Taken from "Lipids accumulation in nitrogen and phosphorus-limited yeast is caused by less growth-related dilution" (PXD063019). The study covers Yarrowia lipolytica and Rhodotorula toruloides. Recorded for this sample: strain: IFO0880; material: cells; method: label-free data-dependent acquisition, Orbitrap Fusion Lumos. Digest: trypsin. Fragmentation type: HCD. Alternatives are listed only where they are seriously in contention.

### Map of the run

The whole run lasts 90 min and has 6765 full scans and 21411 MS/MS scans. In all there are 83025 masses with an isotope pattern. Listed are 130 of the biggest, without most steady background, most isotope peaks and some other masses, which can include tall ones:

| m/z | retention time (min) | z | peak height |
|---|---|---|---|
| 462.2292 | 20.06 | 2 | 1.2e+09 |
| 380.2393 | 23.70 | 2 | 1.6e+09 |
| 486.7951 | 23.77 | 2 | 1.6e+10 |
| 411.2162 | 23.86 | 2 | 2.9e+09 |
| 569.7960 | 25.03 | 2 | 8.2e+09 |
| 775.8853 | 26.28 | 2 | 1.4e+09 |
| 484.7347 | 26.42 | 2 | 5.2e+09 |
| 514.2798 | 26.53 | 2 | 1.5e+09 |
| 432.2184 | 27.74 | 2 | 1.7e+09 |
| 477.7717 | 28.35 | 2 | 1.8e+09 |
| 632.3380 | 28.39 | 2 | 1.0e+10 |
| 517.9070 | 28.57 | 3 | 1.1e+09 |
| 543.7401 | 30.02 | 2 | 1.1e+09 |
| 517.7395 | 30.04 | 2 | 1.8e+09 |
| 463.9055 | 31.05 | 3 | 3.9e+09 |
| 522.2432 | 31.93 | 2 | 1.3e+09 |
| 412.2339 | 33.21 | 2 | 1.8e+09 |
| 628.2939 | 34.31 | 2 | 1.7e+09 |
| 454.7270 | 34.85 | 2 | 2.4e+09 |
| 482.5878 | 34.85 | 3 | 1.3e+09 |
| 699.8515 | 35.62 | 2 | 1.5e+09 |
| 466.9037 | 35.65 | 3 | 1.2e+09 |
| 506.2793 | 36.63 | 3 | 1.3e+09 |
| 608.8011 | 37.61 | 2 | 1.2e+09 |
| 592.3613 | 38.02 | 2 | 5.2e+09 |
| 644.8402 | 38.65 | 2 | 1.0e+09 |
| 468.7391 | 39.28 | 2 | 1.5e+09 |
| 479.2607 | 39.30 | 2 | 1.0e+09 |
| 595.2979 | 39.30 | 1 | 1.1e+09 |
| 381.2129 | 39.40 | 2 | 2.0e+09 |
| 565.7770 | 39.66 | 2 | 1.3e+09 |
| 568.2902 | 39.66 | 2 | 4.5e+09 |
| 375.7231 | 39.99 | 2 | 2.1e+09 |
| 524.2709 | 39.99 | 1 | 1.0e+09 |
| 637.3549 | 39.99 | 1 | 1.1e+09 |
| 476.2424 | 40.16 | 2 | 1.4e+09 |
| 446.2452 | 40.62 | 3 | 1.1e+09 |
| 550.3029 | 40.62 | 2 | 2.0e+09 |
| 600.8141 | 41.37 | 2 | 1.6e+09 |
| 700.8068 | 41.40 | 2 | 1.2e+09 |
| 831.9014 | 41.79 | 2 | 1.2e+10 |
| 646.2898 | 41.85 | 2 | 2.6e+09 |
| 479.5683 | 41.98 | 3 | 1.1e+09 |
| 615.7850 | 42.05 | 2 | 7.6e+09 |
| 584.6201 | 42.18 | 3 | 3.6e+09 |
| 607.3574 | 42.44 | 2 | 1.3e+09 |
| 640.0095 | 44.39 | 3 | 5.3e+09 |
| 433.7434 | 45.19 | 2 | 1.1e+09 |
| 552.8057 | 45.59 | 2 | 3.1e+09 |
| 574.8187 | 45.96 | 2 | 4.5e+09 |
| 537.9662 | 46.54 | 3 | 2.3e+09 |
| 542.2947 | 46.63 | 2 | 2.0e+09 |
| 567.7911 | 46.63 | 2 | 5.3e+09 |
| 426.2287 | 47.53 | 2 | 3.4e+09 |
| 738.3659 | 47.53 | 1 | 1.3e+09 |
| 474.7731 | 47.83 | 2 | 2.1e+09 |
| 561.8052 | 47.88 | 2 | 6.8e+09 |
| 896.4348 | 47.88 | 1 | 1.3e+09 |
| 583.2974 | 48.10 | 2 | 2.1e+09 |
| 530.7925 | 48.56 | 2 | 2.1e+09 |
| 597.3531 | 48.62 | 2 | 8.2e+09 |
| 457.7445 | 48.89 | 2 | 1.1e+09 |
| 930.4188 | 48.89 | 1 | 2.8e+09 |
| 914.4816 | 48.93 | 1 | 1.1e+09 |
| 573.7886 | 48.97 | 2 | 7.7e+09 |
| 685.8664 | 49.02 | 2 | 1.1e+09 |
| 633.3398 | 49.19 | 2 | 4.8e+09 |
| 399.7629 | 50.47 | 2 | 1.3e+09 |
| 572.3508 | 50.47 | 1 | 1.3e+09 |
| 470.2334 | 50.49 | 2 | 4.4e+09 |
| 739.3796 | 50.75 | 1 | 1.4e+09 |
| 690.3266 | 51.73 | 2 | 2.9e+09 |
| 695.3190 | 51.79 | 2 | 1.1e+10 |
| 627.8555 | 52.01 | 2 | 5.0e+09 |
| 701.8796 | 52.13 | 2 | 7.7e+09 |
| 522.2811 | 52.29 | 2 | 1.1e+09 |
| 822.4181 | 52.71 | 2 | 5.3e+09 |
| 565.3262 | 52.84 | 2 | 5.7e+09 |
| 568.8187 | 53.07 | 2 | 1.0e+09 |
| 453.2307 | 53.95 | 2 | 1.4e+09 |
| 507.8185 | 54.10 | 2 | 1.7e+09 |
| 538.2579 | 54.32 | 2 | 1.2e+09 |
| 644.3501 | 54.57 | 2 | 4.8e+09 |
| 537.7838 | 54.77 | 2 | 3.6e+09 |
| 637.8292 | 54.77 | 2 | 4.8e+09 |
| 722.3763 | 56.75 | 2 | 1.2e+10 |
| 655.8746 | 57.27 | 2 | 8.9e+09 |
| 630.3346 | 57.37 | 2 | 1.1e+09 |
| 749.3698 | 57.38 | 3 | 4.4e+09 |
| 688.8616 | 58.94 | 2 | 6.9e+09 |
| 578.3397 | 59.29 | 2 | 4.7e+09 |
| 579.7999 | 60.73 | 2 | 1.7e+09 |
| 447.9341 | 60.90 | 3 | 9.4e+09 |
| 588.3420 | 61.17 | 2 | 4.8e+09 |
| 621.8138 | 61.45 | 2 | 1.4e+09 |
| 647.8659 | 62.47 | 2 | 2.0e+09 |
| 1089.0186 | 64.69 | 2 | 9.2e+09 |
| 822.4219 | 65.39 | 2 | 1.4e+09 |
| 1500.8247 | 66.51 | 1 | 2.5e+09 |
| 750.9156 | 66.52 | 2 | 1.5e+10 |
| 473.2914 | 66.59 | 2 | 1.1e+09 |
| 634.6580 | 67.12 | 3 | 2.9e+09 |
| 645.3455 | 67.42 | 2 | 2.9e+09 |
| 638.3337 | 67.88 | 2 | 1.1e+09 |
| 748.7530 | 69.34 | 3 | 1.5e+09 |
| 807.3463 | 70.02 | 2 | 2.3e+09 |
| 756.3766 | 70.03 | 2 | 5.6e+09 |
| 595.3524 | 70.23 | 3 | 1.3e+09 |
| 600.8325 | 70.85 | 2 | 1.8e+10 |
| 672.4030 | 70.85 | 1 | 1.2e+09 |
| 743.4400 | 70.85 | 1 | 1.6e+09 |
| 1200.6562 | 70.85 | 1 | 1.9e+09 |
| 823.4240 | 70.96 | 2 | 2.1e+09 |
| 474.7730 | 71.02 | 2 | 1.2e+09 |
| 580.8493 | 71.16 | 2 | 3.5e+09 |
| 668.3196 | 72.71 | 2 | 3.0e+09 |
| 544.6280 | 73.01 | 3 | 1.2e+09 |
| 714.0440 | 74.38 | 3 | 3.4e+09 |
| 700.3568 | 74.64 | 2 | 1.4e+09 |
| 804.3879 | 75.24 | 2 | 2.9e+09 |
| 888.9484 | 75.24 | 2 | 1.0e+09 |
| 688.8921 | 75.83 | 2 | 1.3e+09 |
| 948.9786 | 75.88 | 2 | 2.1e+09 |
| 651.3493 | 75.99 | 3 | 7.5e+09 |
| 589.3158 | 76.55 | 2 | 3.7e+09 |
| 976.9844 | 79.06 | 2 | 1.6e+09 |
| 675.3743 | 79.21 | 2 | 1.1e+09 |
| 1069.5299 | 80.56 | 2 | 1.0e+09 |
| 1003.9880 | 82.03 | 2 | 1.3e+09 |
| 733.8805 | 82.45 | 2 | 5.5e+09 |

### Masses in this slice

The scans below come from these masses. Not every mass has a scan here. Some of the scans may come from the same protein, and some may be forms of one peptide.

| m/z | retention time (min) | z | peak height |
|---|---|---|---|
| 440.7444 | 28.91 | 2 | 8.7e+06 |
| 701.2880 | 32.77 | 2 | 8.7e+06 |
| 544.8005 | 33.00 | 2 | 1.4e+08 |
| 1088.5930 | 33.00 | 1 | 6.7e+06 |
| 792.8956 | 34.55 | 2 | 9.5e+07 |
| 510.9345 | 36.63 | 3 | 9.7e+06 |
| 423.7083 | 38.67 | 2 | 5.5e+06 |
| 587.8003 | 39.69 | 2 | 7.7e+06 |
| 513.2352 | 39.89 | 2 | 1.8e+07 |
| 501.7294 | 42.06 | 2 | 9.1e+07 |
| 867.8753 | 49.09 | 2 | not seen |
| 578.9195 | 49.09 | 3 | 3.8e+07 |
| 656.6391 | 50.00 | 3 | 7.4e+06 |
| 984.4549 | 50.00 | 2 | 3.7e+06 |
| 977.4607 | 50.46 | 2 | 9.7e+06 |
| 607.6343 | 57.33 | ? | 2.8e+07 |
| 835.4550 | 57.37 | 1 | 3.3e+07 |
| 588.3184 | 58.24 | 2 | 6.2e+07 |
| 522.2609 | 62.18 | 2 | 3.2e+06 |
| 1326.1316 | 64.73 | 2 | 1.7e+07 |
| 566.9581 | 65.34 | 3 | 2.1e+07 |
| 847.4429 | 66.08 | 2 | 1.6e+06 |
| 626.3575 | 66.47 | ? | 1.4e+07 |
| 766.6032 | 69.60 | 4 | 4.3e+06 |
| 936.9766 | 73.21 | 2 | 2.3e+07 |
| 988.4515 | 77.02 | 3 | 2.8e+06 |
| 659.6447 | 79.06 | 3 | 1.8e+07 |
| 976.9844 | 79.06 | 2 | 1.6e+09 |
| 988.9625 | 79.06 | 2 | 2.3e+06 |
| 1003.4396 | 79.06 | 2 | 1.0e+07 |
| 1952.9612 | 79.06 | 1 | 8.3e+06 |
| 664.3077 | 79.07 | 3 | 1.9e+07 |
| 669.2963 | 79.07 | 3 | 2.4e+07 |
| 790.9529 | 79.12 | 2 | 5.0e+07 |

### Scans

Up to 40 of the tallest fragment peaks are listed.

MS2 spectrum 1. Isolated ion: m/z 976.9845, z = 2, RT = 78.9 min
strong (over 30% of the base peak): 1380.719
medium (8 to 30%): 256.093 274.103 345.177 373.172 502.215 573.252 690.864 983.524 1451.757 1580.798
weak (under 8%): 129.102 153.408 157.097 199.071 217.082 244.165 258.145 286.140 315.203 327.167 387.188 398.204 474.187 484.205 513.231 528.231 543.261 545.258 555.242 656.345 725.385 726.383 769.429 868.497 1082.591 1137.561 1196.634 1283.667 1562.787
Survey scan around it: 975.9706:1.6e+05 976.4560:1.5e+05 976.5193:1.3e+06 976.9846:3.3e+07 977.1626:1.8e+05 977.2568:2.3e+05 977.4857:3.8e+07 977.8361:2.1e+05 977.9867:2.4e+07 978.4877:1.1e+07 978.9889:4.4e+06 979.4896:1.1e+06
Ion assignments: 1380.719 is y12 | 1451.757 is y13 | 1580.798 is y14 | 256.093 is b3-H2O | 573.252 is b6 | 690.864 is y12 2+ | 345.177 is a4 | 373.172 is b4 | 983.524 is y8 | 502.215 is b5 | 274.103 is b3 | 726.383 is y13 2+ | 656.345 is y5 | 555.242 is b6-H2O | 769.429 is y6 | 1283.667 is y11 | 244.165 is y2 | 543.261 is y4 | 1082.591 is y9 | 129.102 is y1-H2O | 484.205 is b5-H2O | 1196.634 is y10 | 868.497 is y7 | 545.258 is a6 | 286.140 is internal GVE | 217.082 is b2 | 513.231 is internal PSNVD | 387.188 is internal TGVE | 199.071 is b2-H2O | 315.203 is y3 | 258.145 is internal TGV | 398.204 is internal PSNV | 1562.787 is y14-H2O | 157.097 is internal GV
Hits: {"DTGVEAPSNVDVILC[Nethylmaleimide]APK": "99%"}

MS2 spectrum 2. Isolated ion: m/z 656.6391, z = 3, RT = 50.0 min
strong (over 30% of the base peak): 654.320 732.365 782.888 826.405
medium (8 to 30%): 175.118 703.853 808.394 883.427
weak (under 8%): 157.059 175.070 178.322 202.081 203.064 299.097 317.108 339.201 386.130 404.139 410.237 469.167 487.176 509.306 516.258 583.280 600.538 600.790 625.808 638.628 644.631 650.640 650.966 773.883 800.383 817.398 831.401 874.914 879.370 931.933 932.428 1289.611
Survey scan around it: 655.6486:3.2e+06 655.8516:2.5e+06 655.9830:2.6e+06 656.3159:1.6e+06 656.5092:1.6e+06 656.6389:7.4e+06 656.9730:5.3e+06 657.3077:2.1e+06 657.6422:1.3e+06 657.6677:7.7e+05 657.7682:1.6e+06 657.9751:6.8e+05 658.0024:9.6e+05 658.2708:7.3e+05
Ion assignments: 732.365 is y14 2+ | 654.320 is y12 2+ | 782.888 is y15 2+ | 826.405 is y16 2+ | 703.853 is y13 2+ | 883.427 is y17 2+ | 175.118 is y1 | 625.808 is y11 2+ | 874.914 is y17-NH3 2+ | 175.070 is a2 | 203.064 is b2 | 817.398 is y16-H2O 2+ | 650.966 is prec-NH3 3+ | 386.130 is b4-H2O | 404.139 is b4 | 202.081 is internal SN | 487.176 is b5-H2O | 773.883 is y15-H2O 2+ | 317.108 is b3 | 650.640 is prec-H2O 3+ | 299.097 is b3-H2O | 1289.611 is y12-H2O
Hits: {"DSNSTGVGGATALDREFDR": "90%"}

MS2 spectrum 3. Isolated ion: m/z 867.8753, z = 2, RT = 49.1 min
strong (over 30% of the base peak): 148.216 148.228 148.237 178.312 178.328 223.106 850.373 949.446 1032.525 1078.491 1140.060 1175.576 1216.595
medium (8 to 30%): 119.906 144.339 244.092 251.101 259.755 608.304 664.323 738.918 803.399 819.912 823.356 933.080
Ion assignments: 949.446 is y11 | 850.373 is y10 | 1078.491 is y12 | 244.092 is b2
Hits: {"DQFEHEVADFGGGGGGR": "90%"}

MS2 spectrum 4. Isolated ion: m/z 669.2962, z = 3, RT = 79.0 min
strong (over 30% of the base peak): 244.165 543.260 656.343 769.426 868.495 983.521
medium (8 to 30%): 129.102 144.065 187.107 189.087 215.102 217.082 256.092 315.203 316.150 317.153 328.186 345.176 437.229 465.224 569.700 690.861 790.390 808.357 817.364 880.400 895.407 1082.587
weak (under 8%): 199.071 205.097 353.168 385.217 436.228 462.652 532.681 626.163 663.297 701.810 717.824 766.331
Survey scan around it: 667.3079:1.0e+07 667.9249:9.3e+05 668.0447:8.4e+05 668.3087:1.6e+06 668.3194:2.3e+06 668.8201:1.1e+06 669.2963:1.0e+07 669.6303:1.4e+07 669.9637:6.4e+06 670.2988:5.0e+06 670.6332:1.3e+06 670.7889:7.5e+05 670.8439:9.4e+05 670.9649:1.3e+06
Compared with scan 1, this peptide measures about 52.91 Da heavier. The peaks in common include scan 1's y3, y4, y5, y6, y7, y8, y9 and y12 2+. Shifted by that mass: scan 1's b6 to 626.163.
Ion assignments: 769.426 is y6 | 983.521 is y8 | 656.343 is y5 | 868.495 is y7 | 543.260 is y4 | 244.165 is y2 | 189.087 is a2 | 895.407 is y16 2+ | 256.092 is b3-H2O | 1082.587 is y9 | 315.203 is y3 | 217.082 is b2 | 808.357 is y14-H2O 2+ | 817.364 is y14 2+ | 690.861 is y12 2+ | 328.186 is internal DVI | 215.102 is internal VD | 129.102 is y1-H2O | 187.107 is internal VD-CO | 385.217 is y6 2+ | 626.163 is b6 | 199.071 is b2-H2O | 663.297 is prec-H2O 3+
Hits: {"DTGVEAPSNVDVILC[Nethylmaleimide]APK and an iron(III) ion in place of three protons (+52.911 Da), position not fixed by the fragments": "90%"}

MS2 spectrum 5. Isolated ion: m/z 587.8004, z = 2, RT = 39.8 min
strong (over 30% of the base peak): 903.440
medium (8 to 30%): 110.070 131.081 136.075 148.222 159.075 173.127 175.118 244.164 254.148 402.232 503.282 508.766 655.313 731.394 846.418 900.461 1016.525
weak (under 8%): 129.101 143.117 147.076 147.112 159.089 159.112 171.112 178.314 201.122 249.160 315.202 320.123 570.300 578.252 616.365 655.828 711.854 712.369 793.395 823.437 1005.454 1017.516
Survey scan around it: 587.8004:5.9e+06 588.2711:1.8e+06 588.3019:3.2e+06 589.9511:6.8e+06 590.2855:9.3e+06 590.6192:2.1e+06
Ion assignments: 903.440 is y9 | 846.418 is y8 | 1016.525 is y10 | 244.164 is y2 | 508.766 is y10 2+ | 173.127 is internal SL-CO | 254.148 is b3-H2O | 503.282 is y5 | 402.232 is y4 | 731.394 is y7 | 159.075 is b2 | 131.081 is a2 | 616.365 is y6 | 143.117 is internal LG-CO | 147.112 is y1 | 315.202 is y3 | 129.101 is y1-H2O | 201.122 is internal SL | 171.112 is internal LG
Hits: {"ASLGDDITSAPK": "99%"}

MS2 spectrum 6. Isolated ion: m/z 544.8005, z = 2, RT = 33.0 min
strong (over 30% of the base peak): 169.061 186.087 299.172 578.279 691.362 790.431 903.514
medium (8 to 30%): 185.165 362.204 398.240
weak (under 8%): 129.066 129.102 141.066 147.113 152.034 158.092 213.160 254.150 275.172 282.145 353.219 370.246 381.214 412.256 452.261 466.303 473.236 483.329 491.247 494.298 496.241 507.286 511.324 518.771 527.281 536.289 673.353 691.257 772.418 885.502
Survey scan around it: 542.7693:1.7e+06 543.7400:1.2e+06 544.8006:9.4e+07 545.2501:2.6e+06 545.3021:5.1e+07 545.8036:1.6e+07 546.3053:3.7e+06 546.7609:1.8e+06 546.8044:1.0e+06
Ion assignments: 691.362 is y6 | 790.431 is y7 | 186.087 is b2 | 903.514 is y8 | 299.172 is b3 | 578.279 is y5 | 169.061 is b2-NH3 | 362.204 is y3 | 398.240 is b4 | 185.165 is internal LV-CO | 491.247 is y4 | 213.160 is internal LV | 370.246 is a4 | 282.145 is b3-NH3 | 673.353 is y6-H2O | 507.286 is y9-H2O 2+ | 147.113 is y1 | 536.289 is prec-NH3 2+ | 511.324 is b5 | 381.214 is b4-NH3 | 275.172 is y2 | 494.298 is b5-NH3 | 772.418 is y7-H2O | 452.261 is y8 2+ | 158.092 is a2 | 483.329 is a5 | 885.502 is y8-H2O | 473.236 is y4-H2O | 129.102 is y1-H2O
Hits: {"GQLVLSESQK": "99%"}

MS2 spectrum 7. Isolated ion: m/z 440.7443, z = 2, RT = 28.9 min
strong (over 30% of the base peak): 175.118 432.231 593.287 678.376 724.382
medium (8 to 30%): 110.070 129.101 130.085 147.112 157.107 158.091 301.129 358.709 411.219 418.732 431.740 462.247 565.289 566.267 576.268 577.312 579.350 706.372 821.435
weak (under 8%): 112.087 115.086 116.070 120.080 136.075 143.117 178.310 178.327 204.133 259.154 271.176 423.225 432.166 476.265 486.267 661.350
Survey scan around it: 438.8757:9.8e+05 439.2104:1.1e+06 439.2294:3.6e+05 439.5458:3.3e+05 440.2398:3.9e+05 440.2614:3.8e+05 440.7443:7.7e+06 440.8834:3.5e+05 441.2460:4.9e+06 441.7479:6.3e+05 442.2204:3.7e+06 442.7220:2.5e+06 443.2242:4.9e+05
Ion assignments: 432.231 is prec-NH3 2+ | 175.118 is y1 | 593.287 is b5 | 724.382 is y6 | 678.376 is a6 | 706.372 is b6 | 577.312 is y5 | 158.091 is y1-NH3 | 565.289 is a5 | 462.247 is b4 | 431.740 is prec-H2O 2+ | 157.107 is y1-H2O | 271.176 is y2-NH3 | 120.080 is Imm-F | 476.265 is y4 | 112.087 is Imm-R-NH3
Hits: {"RFTGMIR": "98%"}

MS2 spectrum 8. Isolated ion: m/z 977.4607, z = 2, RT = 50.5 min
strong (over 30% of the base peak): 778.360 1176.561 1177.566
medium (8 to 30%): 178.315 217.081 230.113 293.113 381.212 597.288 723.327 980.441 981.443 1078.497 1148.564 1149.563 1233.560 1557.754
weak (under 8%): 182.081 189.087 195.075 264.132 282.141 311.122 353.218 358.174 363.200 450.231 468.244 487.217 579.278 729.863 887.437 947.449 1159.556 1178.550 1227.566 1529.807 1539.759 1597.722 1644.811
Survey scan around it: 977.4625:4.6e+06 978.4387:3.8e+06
Ion assignments: 1177.566 is b10 M+1 | 778.360 is y7 | 1176.561 is b10 | 230.113 is b2 | 981.443 is b8 M+1 | 1148.564 is a10 | 217.081 is internal SE | 597.288 is internal PPSVSE | 293.113 is y2-H2O | 980.441 is b8 | 381.212 is internal VPPS | 189.087 is internal SE-CO | 468.244 is internal PPSVS | 182.081 is y1 | 358.174 is b3 | 487.217 is b4 | 311.122 is y2
Hits: {"TQQEQIDHPVPPSVSEY": "90%"}

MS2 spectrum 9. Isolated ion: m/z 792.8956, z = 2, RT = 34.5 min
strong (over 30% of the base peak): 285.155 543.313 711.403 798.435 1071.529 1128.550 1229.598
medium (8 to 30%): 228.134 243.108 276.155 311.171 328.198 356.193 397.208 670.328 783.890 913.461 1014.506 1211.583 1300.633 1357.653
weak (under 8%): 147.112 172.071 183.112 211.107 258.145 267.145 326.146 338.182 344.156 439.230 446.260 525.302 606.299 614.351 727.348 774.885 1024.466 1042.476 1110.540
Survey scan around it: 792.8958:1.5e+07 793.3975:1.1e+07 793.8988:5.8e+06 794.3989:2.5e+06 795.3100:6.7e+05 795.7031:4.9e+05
Ion assignments: 543.313 is y5 | 1128.550 is y12 | 1229.598 is y13 | 711.403 is y7 | 798.435 is y8 | 1071.529 is y11 | 285.155 is b3 | 1357.653 is y15 | 783.890 is prec-H2O 2+ | 913.461 is y9 | 1014.506 is y10 | 228.134 is b2 | 1211.583 is y13-H2O | 1300.633 is y14 | 670.328 is y15-H2O 2+ | 356.193 is b4 | 243.108 is internal NGA | 276.155 is y2 | 397.208 is internal PGLE | 328.198 is a4 | 1042.476 is b12 | 1110.540 is y12-H2O | 439.230 is b5-H2O | 1024.466 is b12-H2O | 338.182 is b4-H2O | 446.260 is y4 | 525.302 is y5-H2O | 211.107 is b2-NH3 | 172.071 is internal NG | 258.145 is y2-H2O | 344.156 is internal NGAT | 606.299 is y13-H2O 2+ | 614.351 is y6 | 147.112 is y1 | 727.348 is y16-H2O 2+ | 267.145 is b3-H2O
Hits: {"LNGATGGTDSPAPGLEK": "99%"}

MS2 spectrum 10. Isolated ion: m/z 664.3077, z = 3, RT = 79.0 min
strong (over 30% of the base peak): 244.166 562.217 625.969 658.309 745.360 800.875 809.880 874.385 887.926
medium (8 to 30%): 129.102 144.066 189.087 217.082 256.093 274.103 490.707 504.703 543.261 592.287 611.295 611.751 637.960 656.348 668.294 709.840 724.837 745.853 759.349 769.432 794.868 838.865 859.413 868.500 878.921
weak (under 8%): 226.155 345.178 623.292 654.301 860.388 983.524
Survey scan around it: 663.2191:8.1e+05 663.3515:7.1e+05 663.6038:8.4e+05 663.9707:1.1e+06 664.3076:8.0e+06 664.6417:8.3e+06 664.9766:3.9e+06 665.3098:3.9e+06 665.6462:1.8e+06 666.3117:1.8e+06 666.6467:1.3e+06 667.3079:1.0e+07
Ion assignments: -
Hits: unassigned

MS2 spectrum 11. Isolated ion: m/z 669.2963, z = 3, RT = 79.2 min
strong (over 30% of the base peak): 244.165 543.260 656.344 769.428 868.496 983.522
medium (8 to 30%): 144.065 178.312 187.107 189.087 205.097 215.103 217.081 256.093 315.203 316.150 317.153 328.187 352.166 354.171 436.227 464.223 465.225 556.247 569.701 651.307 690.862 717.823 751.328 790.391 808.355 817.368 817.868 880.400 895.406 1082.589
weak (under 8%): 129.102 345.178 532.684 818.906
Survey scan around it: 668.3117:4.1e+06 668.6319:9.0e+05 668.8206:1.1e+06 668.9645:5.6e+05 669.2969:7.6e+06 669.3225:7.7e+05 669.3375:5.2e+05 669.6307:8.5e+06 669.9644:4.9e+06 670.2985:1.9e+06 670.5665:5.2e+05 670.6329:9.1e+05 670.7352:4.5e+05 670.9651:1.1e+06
The same precursor as scan 4 and at about the same time. Recurring here: scan 4's y4, y5, y6, y7, y8, y9, y12 2+ and y16 2+.
Ion assignments: 769.428 is y6 | 656.344 is y5 | 983.522 is y8 | 868.496 is y7 | 244.165 is y2 | 543.260 is y4 | 895.406 is y16 2+ | 189.087 is a2 | 690.862 is y12 2+ | 315.203 is y3 | 1082.589 is y9 | 256.093 is b3-H2O | 217.081 is b2 | 215.103 is internal VD | 328.187 is internal DVI | 808.355 is y14-H2O 2+ | 187.107 is internal VD-CO | 129.102 is y1-H2O
Hits: {"DTGVEAPSNVDVILC[Nethylmaleimide]APK with an iron(III) ion in place of three protons (+52.911 Da); the site is not settled": "90%"}

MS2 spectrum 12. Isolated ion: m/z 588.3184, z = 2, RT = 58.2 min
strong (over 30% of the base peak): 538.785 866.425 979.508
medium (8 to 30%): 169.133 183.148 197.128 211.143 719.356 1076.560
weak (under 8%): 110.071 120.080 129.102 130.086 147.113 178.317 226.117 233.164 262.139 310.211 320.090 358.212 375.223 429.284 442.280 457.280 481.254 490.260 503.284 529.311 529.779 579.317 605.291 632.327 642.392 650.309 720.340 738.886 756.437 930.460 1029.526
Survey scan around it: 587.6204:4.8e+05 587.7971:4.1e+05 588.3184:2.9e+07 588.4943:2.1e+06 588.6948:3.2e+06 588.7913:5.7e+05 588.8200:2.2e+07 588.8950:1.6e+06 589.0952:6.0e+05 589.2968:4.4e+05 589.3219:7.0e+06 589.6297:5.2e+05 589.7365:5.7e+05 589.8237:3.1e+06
Ion assignments: 538.785 is y9 2+ | 866.425 is y7 | 979.508 is y8 | 1076.560 is y9 | 719.356 is y6 | 183.148 is internal PL-CO | 197.128 is b2 | 211.143 is internal PL | 169.133 is a2 | 358.212 is internal PLF | 262.139 is y2 | 147.113 is y1 | 310.211 is b3 | 1029.526 is b9 | 632.327 is y5 | 503.284 is y4 | 429.284 is a4 | 375.223 is y3 | 129.102 is y1-H2O | 457.280 is b4 | 490.260 is y8 2+ | 579.317 is prec-H2O 2+ | 130.086 is y1-NH3 | 529.779 is y9-H2O 2+ | 481.254 is y8-H2O 2+ | 120.080 is Imm-F
Hits: {"VPLFSEQLDK": "99%"}

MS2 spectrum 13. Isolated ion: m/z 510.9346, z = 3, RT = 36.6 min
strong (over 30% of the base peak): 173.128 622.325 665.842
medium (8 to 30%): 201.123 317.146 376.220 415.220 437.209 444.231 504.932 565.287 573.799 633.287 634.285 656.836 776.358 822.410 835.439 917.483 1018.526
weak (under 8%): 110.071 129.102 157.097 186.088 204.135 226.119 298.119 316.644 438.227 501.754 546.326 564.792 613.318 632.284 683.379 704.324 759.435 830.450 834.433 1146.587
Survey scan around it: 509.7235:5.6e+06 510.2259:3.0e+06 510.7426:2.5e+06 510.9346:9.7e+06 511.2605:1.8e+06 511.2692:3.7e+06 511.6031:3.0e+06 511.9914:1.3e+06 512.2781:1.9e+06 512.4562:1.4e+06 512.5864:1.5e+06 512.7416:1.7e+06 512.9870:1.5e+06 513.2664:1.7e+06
Ion assignments: 665.842 is y13 2+ | 173.128 is a2 | 622.325 is y12 2+ | 201.123 is b2 | 415.220 is y12 3+ | 1018.526 is y10 | 565.287 is y11-NH3 2+ | 656.836 is y13-H2O 2+ | 917.483 is y9 | 317.146 is internal QTS | 444.231 is y13 3+ | 376.220 is y4 | 573.799 is y11 2+ | 504.932 is prec-H2O 3+ | 683.379 is y7 | 830.450 is y8 | 204.135 is y2 | 1146.587 is y11 | 613.318 is y12-H2O 2+ | 546.326 is y6 | 226.119 is internal PQ | 129.102 is y1-H2O | 564.792 is y11-H2O 2+ | 110.071 is Imm-H
Hits: {"TVSPQTSFHAVATGK": "99%"}

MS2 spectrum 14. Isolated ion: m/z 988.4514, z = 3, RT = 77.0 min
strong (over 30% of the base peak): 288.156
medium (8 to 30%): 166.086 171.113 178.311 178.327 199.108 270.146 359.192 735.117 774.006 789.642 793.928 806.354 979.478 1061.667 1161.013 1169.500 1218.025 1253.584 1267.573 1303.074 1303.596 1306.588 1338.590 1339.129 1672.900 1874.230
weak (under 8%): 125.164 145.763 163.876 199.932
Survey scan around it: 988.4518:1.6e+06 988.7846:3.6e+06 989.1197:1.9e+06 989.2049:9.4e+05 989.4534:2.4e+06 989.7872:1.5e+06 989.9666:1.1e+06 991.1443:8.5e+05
Ion assignments: 288.156 is y3 | 1267.573 is b22 2+ | 1169.500 is b20 2+ | 199.108 is internal PT | 1338.590 is b24 2+ | 359.192 is y4 | 1303.074 is b23 2+ | 171.113 is internal VA | 270.146 is y3-H2O | 1218.025 is b21 2+
Hits: {"VMM[Oxidation]YSEILDFHHIDSEETSGPVAAPTA": "35%", "VM[Oxidation]MYSEILDFHHIDSEETSGPVAAPTA": "25%"}
Localization is not certain.

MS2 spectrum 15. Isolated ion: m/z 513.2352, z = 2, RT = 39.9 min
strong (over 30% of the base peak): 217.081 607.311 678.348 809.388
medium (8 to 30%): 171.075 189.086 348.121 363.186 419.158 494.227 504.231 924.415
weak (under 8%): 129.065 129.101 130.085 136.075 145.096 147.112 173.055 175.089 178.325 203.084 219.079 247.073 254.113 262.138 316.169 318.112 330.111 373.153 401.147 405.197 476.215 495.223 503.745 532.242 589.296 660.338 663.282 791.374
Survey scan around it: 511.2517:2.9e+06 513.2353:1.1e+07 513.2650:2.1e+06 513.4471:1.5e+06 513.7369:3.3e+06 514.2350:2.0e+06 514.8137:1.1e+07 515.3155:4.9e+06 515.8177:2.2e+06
Ion assignments: 809.388 is y7 | 678.348 is y6 | 217.081 is b2 | 607.311 is y5 | 494.227 is y4 | 189.086 is a2 | 924.415 is y8 | 363.186 is y3 | 348.121 is b3 | 504.231 is prec-H2O 2+ | 419.158 is b4 | 330.111 is b3-H2O | 262.138 is y2 | 405.197 is y7 2+ | 147.112 is y1 | 203.084 is internal MA | 532.242 is b5 | 316.169 is internal MAL | 401.147 is b4-H2O | 129.101 is y1-H2O | 476.215 is y4-H2O | 175.089 is internal MA-CO | 791.374 is y7-H2O | 219.079 is internal DM-CO | 660.338 is y6-H2O | 130.085 is y1-NH3 | 663.282 is b6 | 318.112 is internal DMA | 589.296 is y5-H2O | 247.073 is internal DM
Hits: {"TDMALMTDK": "99%"}

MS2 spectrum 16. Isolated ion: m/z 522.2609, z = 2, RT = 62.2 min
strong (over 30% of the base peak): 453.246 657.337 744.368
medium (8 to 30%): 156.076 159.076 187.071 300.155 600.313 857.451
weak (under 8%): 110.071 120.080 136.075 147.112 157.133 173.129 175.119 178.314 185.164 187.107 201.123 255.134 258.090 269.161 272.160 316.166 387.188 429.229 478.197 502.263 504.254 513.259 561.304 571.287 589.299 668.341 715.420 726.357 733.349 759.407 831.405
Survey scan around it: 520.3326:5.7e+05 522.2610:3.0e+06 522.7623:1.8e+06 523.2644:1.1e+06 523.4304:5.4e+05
Ion assignments: 744.368 is y7 | 453.246 is y4 | 657.337 is y6 | 187.071 is b2 | 159.076 is a2 | 300.155 is b3 | 156.076 is y1 | 857.451 is y8 | 600.313 is y5 | 120.080 is Imm-F | 429.229 is y8 2+ | 201.123 is internal IS | 387.188 is b4 | 726.357 is y7-H2O | 110.071 is Imm-H | 272.160 is a3 | 269.161 is y2 | 513.259 is prec-H2O 2+ | 173.129 is internal IS-CO
Hits: {"DAISGFPSLH": "99%"}

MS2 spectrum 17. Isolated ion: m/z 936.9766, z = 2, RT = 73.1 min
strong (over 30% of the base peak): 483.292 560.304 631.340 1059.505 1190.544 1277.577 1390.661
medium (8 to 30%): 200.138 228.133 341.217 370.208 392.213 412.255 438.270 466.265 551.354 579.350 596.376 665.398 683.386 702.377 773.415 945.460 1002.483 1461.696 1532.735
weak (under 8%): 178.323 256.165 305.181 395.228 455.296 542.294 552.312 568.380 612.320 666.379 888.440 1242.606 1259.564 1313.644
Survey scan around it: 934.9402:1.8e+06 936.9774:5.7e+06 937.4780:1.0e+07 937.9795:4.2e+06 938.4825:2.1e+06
Ion assignments: 560.304 is y6 | 1277.577 is y15 | 1059.505 is y13 | 1190.544 is y14 | 1390.661 is y16 | 483.292 is b5 | 631.340 is y7 | 341.217 is b3 | 1002.483 is y12 | 1461.696 is y17 | 412.255 is b4 | 1532.735 is y18 | 228.133 is b2 | 466.265 is b5-NH3 | 200.138 is a2 | 773.415 is y9 | 945.460 is y11 | 596.376 is b6 | 702.377 is y8 | 579.350 is b6-NH3 | 665.398 is b7-H2O | 392.213 is y4 | 305.181 is y3 | 256.165 is internal LAA | 455.296 is a5 | 666.379 is b7-NH3 | 888.440 is y10 | 395.228 is b4-NH3 | 1242.606 is b14 | 568.380 is a6 | 1259.564 is y15-H2O | 1313.644 is b15 | 542.294 is y6-H2O
Hits: {"NLLAALSMGGGDAAAPASSAK": "99%"}

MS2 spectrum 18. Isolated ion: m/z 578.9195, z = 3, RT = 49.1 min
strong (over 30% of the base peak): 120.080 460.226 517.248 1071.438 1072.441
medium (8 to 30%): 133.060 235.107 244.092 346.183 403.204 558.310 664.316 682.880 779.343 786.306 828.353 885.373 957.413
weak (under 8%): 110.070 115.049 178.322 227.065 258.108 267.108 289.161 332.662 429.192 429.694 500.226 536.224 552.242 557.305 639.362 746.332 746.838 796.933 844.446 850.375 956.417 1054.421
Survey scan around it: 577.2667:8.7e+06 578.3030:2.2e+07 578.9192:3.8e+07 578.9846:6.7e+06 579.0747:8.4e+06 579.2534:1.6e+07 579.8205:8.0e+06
Ion assignments: 517.248 is y7 | 120.080 is Imm-F | 460.226 is y6 | 1072.441 is b9 M+1 | 1071.438 is b9 | 403.204 is y5 | 664.316 is y8 | 244.092 is b2 | 786.306 is b6 | 885.373 is b7 | 346.183 is y4 | 779.343 is y9 | 957.413 is b8 M+1 | 956.417 is b8 | 746.838 is y15 2+ M+1 | 850.375 is y10 | 332.662 is y8 2+ | 500.226 is y7-NH3 | 289.161 is y3 | 227.065 is b2-NH3 | 746.332 is y15 2+ | 536.224 is b9 2+ | 110.070 is Imm-H | 115.049 is internal GG | 267.108 is internal EH
Hits: {"DQFEHEVADFGGGGGGR": "99%"}

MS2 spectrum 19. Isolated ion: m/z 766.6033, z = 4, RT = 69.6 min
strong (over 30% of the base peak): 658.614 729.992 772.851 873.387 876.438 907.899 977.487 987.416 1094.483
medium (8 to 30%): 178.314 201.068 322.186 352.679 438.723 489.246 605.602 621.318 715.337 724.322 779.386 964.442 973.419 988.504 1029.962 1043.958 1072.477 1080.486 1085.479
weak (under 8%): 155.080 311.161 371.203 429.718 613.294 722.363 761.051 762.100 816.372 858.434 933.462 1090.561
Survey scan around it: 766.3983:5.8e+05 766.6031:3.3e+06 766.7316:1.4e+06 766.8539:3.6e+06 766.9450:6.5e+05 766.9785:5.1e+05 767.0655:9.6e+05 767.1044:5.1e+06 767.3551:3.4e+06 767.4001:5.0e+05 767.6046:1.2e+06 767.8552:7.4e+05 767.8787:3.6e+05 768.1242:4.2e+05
Ion assignments: 876.438 is y8 | 987.416 is b16 2+ | 729.992 is b18 3+ | 873.387 is b15 2+ | 1094.483 is b18 2+ | 977.487 is y9 | 772.851 is b13 2+ | 658.614 is b16 3+ | 1043.958 is b17 2+ | 438.723 is y8 2+ | 621.318 is y5 | 1085.479 is b18-H2O 2+ | 779.386 is y7 | 715.337 is b12 2+ | 489.246 is y9 2+ | 352.679 is y6-H2O 2+ | 429.718 is y8-H2O 2+ | 858.434 is y8-H2O | 722.363 is y6 | 1090.561 is y10 | 816.372 is b14 2+ | 762.100 is prec-H2O 4+ | 311.161 is y5 2+ | 613.294 is b10 2+ | 155.080 is internal PG | 371.203 is b6 2+
Hits: {"RRGEEIPEEEGFDSNC[Nethylmaleimide]ITPGTPFMAR": "90%"}

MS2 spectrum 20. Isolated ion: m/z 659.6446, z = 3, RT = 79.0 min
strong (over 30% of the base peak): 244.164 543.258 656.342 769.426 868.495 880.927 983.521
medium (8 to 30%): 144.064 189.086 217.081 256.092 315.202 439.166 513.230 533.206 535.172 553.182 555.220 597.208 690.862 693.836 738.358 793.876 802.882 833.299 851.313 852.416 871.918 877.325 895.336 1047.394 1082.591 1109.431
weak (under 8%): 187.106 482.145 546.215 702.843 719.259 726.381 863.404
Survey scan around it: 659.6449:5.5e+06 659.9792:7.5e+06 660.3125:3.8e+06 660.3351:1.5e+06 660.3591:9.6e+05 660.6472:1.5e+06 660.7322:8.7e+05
Against scan 1, this peptide measures about 23.96 Da heavier. Shared peaks include that scan's y4, y5, y6, y7, y8, y9, y12 2+ and y13 2+. Moved by the same mass: that scan's b6 to 597.208.
Ion assignments: 983.521 is y8 | 769.426 is y6 | 656.342 is y5 | 244.164 is y2 | 868.495 is y7 | 543.258 is y4 | 880.927 is y16 2+ | 793.876 is y14-H2O 2+ | 895.336 is b9 | 189.086 is a2 | 597.208 is b6 | 315.202 is y3 | 217.081 is b2 | 690.862 is y12 2+ | 256.092 is b3-H2O | 1109.431 is b11 | 802.882 is y14 2+ | 871.918 is y16-H2O 2+ | 877.325 is b9-H2O | 1082.591 is y9 | 513.230 is internal PSNVD | 852.416 is y15 2+ | 726.381 is y13 2+
Hits: {"DTGVEAPSNVDVILC[Nethylmaleimide]APK plus an aluminium ion in place of three protons (+23.958 Da), site not determined": "90%"}

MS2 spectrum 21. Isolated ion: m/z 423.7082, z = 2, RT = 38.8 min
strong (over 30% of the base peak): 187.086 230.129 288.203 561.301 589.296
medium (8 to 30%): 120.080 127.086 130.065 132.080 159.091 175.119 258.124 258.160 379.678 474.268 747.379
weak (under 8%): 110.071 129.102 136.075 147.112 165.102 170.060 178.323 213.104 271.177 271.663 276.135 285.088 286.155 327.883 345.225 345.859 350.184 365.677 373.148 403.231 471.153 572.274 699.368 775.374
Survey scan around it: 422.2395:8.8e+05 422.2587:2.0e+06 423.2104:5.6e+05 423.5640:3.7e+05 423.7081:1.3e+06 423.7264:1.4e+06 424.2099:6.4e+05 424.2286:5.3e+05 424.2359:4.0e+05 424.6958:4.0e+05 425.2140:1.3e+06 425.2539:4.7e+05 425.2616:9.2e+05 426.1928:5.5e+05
Ion assignments: 589.296 is y5 | 288.203 is y2 | 230.129 is a2 | 258.124 is b2 | 474.268 is y4 | 175.119 is y1 | 379.678 is y6-NH3 2+ | 159.091 is Imm-W | 775.374 is y6 | 403.231 is y3 | 271.177 is y2-NH3 | 572.274 is y5-NH3 | 373.148 is b3
Hits: {"AWDADLR": "60%", "AWDADIR": "35%"}
Leucine and isoleucine cannot be told apart here.

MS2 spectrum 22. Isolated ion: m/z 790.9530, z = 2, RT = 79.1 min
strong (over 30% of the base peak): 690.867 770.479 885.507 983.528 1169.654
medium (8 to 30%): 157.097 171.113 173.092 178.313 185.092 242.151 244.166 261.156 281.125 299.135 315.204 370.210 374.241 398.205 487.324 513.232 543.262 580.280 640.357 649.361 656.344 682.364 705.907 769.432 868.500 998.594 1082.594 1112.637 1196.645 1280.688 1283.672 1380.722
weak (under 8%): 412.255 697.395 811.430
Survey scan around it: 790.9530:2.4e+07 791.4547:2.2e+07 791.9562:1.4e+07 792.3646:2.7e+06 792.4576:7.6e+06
Ion assignments: 1169.654 is y12 | 770.479 is y8 | 885.507 is y9 | 640.357 is y13-H2O 2+ | 998.594 is y10 | 261.156 is y3 | 1112.637 is y11 | 374.241 is y4 | 370.210 is internal ALQG | 171.113 is b2 | 487.324 is y5 | 1280.688 is y13-NH3 | 649.361 is y13 2+ | 705.907 is y14 2+ | 697.395 is y14-NH3 2+ | 412.255 is b4 | 811.430 is b8
Hits: {"VALQGNLDPSVLLGGK": "99%"}

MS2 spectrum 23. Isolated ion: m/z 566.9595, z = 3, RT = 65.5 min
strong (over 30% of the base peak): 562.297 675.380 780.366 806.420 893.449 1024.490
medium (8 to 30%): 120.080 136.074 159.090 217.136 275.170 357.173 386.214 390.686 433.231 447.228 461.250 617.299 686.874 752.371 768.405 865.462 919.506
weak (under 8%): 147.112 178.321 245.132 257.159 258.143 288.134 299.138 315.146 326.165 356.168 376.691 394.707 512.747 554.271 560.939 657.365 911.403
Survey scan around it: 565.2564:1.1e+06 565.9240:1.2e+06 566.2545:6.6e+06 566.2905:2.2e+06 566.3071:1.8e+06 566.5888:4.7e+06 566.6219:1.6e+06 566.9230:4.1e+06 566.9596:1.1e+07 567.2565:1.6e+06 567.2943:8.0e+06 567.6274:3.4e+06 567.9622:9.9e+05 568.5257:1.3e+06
Ion assignments: 780.366 is b6 | 893.449 is b7 | 675.380 is y5 | 806.420 is y6 | 562.297 is y4 | 1024.490 is b8 | 136.074 is Imm-Y | 461.250 is y3 | 390.686 is b6 2+ | 217.136 is internal IM-CO | 447.228 is b7 2+ | 686.874 is y11 2+ | 275.170 is y2 | 768.405 is y12 2+ | 919.506 is y7 | 159.090 is Imm-W | 752.371 is a6 | 554.271 is b4 | 147.112 is y1 | 258.143 is y2-NH3 | 245.132 is internal IM | 657.365 is y5-H2O | 299.138 is a2 | 315.146 is internal WQ | 257.159 is y2-H2O | 326.165 is b5 2+ | 288.134 is internal TW | 512.747 is b8 2+ | 394.707 is y6-H2O 2+
Hits: {"YYRAPEIMLTWQK": "99%"}

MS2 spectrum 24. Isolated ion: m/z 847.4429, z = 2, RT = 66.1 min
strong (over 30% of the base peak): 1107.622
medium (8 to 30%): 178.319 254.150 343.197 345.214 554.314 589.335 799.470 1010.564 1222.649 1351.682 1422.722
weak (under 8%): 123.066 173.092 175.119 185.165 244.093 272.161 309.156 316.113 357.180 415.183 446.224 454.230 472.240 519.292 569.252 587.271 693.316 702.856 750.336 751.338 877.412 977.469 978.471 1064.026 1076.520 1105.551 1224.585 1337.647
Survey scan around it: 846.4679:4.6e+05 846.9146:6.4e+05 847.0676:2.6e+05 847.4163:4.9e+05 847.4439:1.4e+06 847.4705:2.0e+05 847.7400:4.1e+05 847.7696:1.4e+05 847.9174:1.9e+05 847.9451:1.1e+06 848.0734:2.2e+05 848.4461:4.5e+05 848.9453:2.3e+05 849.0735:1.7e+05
Ion assignments: 1107.622 is y10 | 254.150 is b3-H2O | 589.335 is y5 | 554.314 is y10 2+ | 1222.649 is y11 | 1351.682 is y12 | 345.214 is y3 | 799.470 is y7 | 343.197 is b4 | 1422.722 is y13 | 1010.564 is y9 | 587.271 is b6 | 272.161 is b3 | 415.183 is internal VAED | 1105.551 is b11 | 519.292 is internal PPNPL | 173.092 is b2 | 472.240 is b5 | 309.156 is internal PPN | 569.252 is b6-H2O | 877.412 is b9-H2O | 454.230 is b5-H2O | 702.856 is y13-H2O 2+ | 316.113 is internal AED
Hits: {"ATVAEDPPNPLPFPTK": "99%"}

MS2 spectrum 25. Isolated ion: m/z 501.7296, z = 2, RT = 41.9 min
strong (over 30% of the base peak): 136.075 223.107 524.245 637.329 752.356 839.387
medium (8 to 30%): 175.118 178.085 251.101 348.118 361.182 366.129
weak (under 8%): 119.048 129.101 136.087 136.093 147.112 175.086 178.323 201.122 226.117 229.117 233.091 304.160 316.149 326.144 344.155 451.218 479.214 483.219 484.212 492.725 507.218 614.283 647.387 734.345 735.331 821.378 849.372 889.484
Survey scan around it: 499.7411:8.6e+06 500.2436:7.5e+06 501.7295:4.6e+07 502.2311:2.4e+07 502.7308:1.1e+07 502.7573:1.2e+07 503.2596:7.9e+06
Ion assignments: 136.075 is Imm-Y | 752.356 is y6 | 839.387 is y7 | 524.245 is y4 | 223.107 is a2 | 637.329 is y5 | 361.182 is y3 | 366.129 is b3 | 251.101 is b2 | 348.118 is b3-H2O | 175.118 is y1 | 821.378 is y7-H2O | 451.218 is a4 | 201.122 is internal DL-CO | 507.218 is y4-NH3 | 479.214 is b4 | 233.091 is b2-H2O | 316.149 is internal SDL | 344.155 is y3-NH3 | 735.331 is y6-NH3 | 734.345 is y6-H2O | 492.725 is prec-H2O 2+ | 229.117 is internal DL | 304.160 is y2
Hits: {"YSDLYGER": "99%"}

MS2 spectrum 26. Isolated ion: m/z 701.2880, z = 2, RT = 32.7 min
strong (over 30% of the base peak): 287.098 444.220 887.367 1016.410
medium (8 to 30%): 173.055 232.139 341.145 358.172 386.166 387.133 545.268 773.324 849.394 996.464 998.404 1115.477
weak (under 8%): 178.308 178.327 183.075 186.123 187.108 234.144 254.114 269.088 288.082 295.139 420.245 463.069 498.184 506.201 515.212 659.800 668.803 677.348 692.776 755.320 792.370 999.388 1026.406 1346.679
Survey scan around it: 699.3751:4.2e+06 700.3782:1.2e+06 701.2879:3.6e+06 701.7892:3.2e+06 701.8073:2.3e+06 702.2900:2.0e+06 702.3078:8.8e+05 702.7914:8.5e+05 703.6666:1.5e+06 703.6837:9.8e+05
Ion assignments: 1016.410 is y8 | 887.367 is y7 | 287.098 is b3 | 444.220 is y4 | 545.268 is y5 | 773.324 is y6 | 1115.477 is y9 | 232.139 is y2 | 358.172 is a4 | 386.166 is b4 | 173.055 is b2 | 998.404 is y8-H2O | 498.184 is b5-NH3 | 269.088 is b3-H2O | 692.776 is prec-NH3 2+ | 999.388 is y8-NH3 | 515.212 is b5 | 755.320 is y6-H2O
Hits: {"DGNVENC[Nethylmaleimide]TPDGR": "99%"}

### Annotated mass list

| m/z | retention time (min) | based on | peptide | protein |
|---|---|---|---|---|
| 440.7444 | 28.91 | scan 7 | RFTGMIR | TPR-like protein (A0A0K3C6G1) |
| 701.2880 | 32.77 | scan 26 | DGNVENC[Nethylmaleimide]TPDGR | Peroxidase (A0A0K3CBX9) |
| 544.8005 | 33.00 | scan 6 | GQLVLSESQK | 5'-3' exoribonuclease 1 (A0A2T0AIM4) |
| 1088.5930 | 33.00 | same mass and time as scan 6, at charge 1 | GQLVLSESQK | 5'-3' exoribonuclease 1 (A0A2T0AIM4) |
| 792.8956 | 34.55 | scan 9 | LNGATGGTDSPAPGLEK | 5'-3' exoribonuclease 1 (A0A2T0AIM4) |
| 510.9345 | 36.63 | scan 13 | TVSPQTSFHAVATGK | 5'-3' exoribonuclease 1 (A0A2T0AIM4) |
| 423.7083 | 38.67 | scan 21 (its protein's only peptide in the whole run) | AWDADLR (I or L uncertain) | Protein-serine/threonine kinase (A0A511KB65) (rests on one peptide) |
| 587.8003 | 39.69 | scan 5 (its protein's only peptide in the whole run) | ASLGDDITSAPK | DnaJ homolog 1, mitochondrial (A0A0K3C5W8) (rests on one peptide) |
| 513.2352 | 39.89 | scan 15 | TDMALMTDK | Peroxidase (A0A0K3CBX9) |
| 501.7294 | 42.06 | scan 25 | YSDLYGER | Ketol-acid reductoisomerase, mitochondrial (A0A0K3C8D1) |
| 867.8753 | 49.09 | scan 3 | DQFEHEVADFGGGGGGR | 5'-3' exoribonuclease 1 (A0A2T0AIM4) |
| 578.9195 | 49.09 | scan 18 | DQFEHEVADFGGGGGGR | 5'-3' exoribonuclease 1 (A0A2T0AIM4) |
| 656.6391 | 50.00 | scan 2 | DSNSTGVGGATALDREFDR | TPR-like protein (A0A0K3C6G1) |
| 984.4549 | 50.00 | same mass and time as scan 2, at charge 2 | DSNSTGVGGATALDREFDR | TPR-like protein (A0A0K3C6G1) |
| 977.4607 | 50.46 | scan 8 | TQQEQIDHPVPPSVSEY | Uroporphyrinogen decarboxylase (A0A0K3CIC7) |
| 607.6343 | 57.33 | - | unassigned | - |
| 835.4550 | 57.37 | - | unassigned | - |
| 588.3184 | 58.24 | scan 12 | VPLFSEQLDK | 5'-3' exoribonuclease 1 (A0A2T0AIM4) |
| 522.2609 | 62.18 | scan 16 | DAISGFPSLH | 5'-3' exoribonuclease 1 (A0A2T0AIM4) |
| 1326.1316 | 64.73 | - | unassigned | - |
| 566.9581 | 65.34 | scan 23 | YYRAPEIMLTWQK | Mitogen-activated protein kinase (A0A061BG05) |
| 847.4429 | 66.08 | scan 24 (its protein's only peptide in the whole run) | ATVAEDPPNPLPFPTK | FGENESH: predicted gene_1.280 protein (A0A0K3C4A6) (rests on one peptide) |
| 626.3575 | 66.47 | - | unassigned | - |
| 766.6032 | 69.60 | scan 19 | RRGEEIPEEEGFDSNC[Nethylmaleimide]ITPGTPFMAR | 5'-3' exoribonuclease 1 (A0A2T0AIM4) |
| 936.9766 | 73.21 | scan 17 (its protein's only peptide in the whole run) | NLLAALSMGGGDAAAPASSAK | BY PROTMAP: gi|472588542|gb|EMS26014.1| peroxisomal biogenesis factor 19 [Rhodosporidium toruloides NP11] gi|647396331|emb|CDR38412.1| RHTO0S03e09252g1_1 [Rhodosporidium toruloides] (A0A0K3CBW2) (rests on one peptide) |
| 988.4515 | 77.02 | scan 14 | VMM[Oxidation]YSEILDFHHIDSEETSGPVAAPTA (only a guess) | Mitogen-activated protein kinase (A0A061BG05), if the peptide is right |
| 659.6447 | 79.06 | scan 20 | DTGVEAPSNVDVILC[Nethylmaleimide]APK and an aluminium ion in place of three protons (+23.958 Da), position not fixed by the fragments | Ketol-acid reductoisomerase, mitochondrial (A0A0K3C8D1) |
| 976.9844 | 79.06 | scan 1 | DTGVEAPSNVDVILC[Nethylmaleimide]APK | Ketol-acid reductoisomerase, mitochondrial (A0A0K3C8D1) |
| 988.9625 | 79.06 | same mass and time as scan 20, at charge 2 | DTGVEAPSNVDVILC[Nethylmaleimide]APK and an aluminium ion in place of three protons (+23.958 Da), position not fixed by the fragments | Ketol-acid reductoisomerase, mitochondrial (A0A0K3C8D1) |
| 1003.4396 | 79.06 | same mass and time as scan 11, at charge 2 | DTGVEAPSNVDVILC[Nethylmaleimide]APK with an iron(III) ion in place of three protons (+52.911 Da) (unlocalised) | Ketol-acid reductoisomerase, mitochondrial (A0A0K3C8D1) |
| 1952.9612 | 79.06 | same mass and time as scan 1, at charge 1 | DTGVEAPSNVDVILC[Nethylmaleimide]APK | Ketol-acid reductoisomerase, mitochondrial (A0A0K3C8D1) |
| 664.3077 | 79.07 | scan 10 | unassigned | - |
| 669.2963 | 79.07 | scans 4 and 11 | DTGVEAPSNVDVILC[Nethylmaleimide]APK with an iron(III) ion in place of three protons (+52.911 Da) (unlocalised) | Ketol-acid reductoisomerase, mitochondrial (A0A0K3C8D1) |
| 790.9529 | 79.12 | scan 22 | VALQGNLDPSVLLGGK | Uroporphyrinogen decarboxylase (A0A0K3CIC7) |

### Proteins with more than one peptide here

- Scans 1, 4, 11, 20 and 25: 2 peptides of Ketol-acid reductoisomerase, mitochondrial (FGENESH: predicted gene_1.723, A0A0K3C8D1). These scans cover residues 176-193 and 249-256 of its 393 residues.
- Scans 2 and 7: 2 peptides of TPR-like protein (FGENESH: predicted gene_1.98, A0A0K3C6G1). These scans cover residues 146-164 and 700-706 of its 1100 residues.
- Scans 3, 6, 9, 12, 13, 16, 18 and 19: 7 peptides of 5'-3' exoribonuclease 1 (AAT19DRAFT_8917, A0A2T0AIM4). These scans cover residues 82-107, 315-331, 349-358, 487-503, 773-782, 1138-1147 and 1342-1356 of its 1489 residues.
- Scans 8 and 22: 2 peptides of Uroporphyrinogen decarboxylase (FGENESH: predicted gene_5.377, A0A0K3CIC7). These scans cover residues 2-18 and 325-340 of its 410 residues.
- Scans 15 and 26: 2 peptides of Peroxidase (FGENESH: predicted gene_3.362, A0A0K3CBX9). These scans cover residues 199-210 and 302-310 of its 364 residues.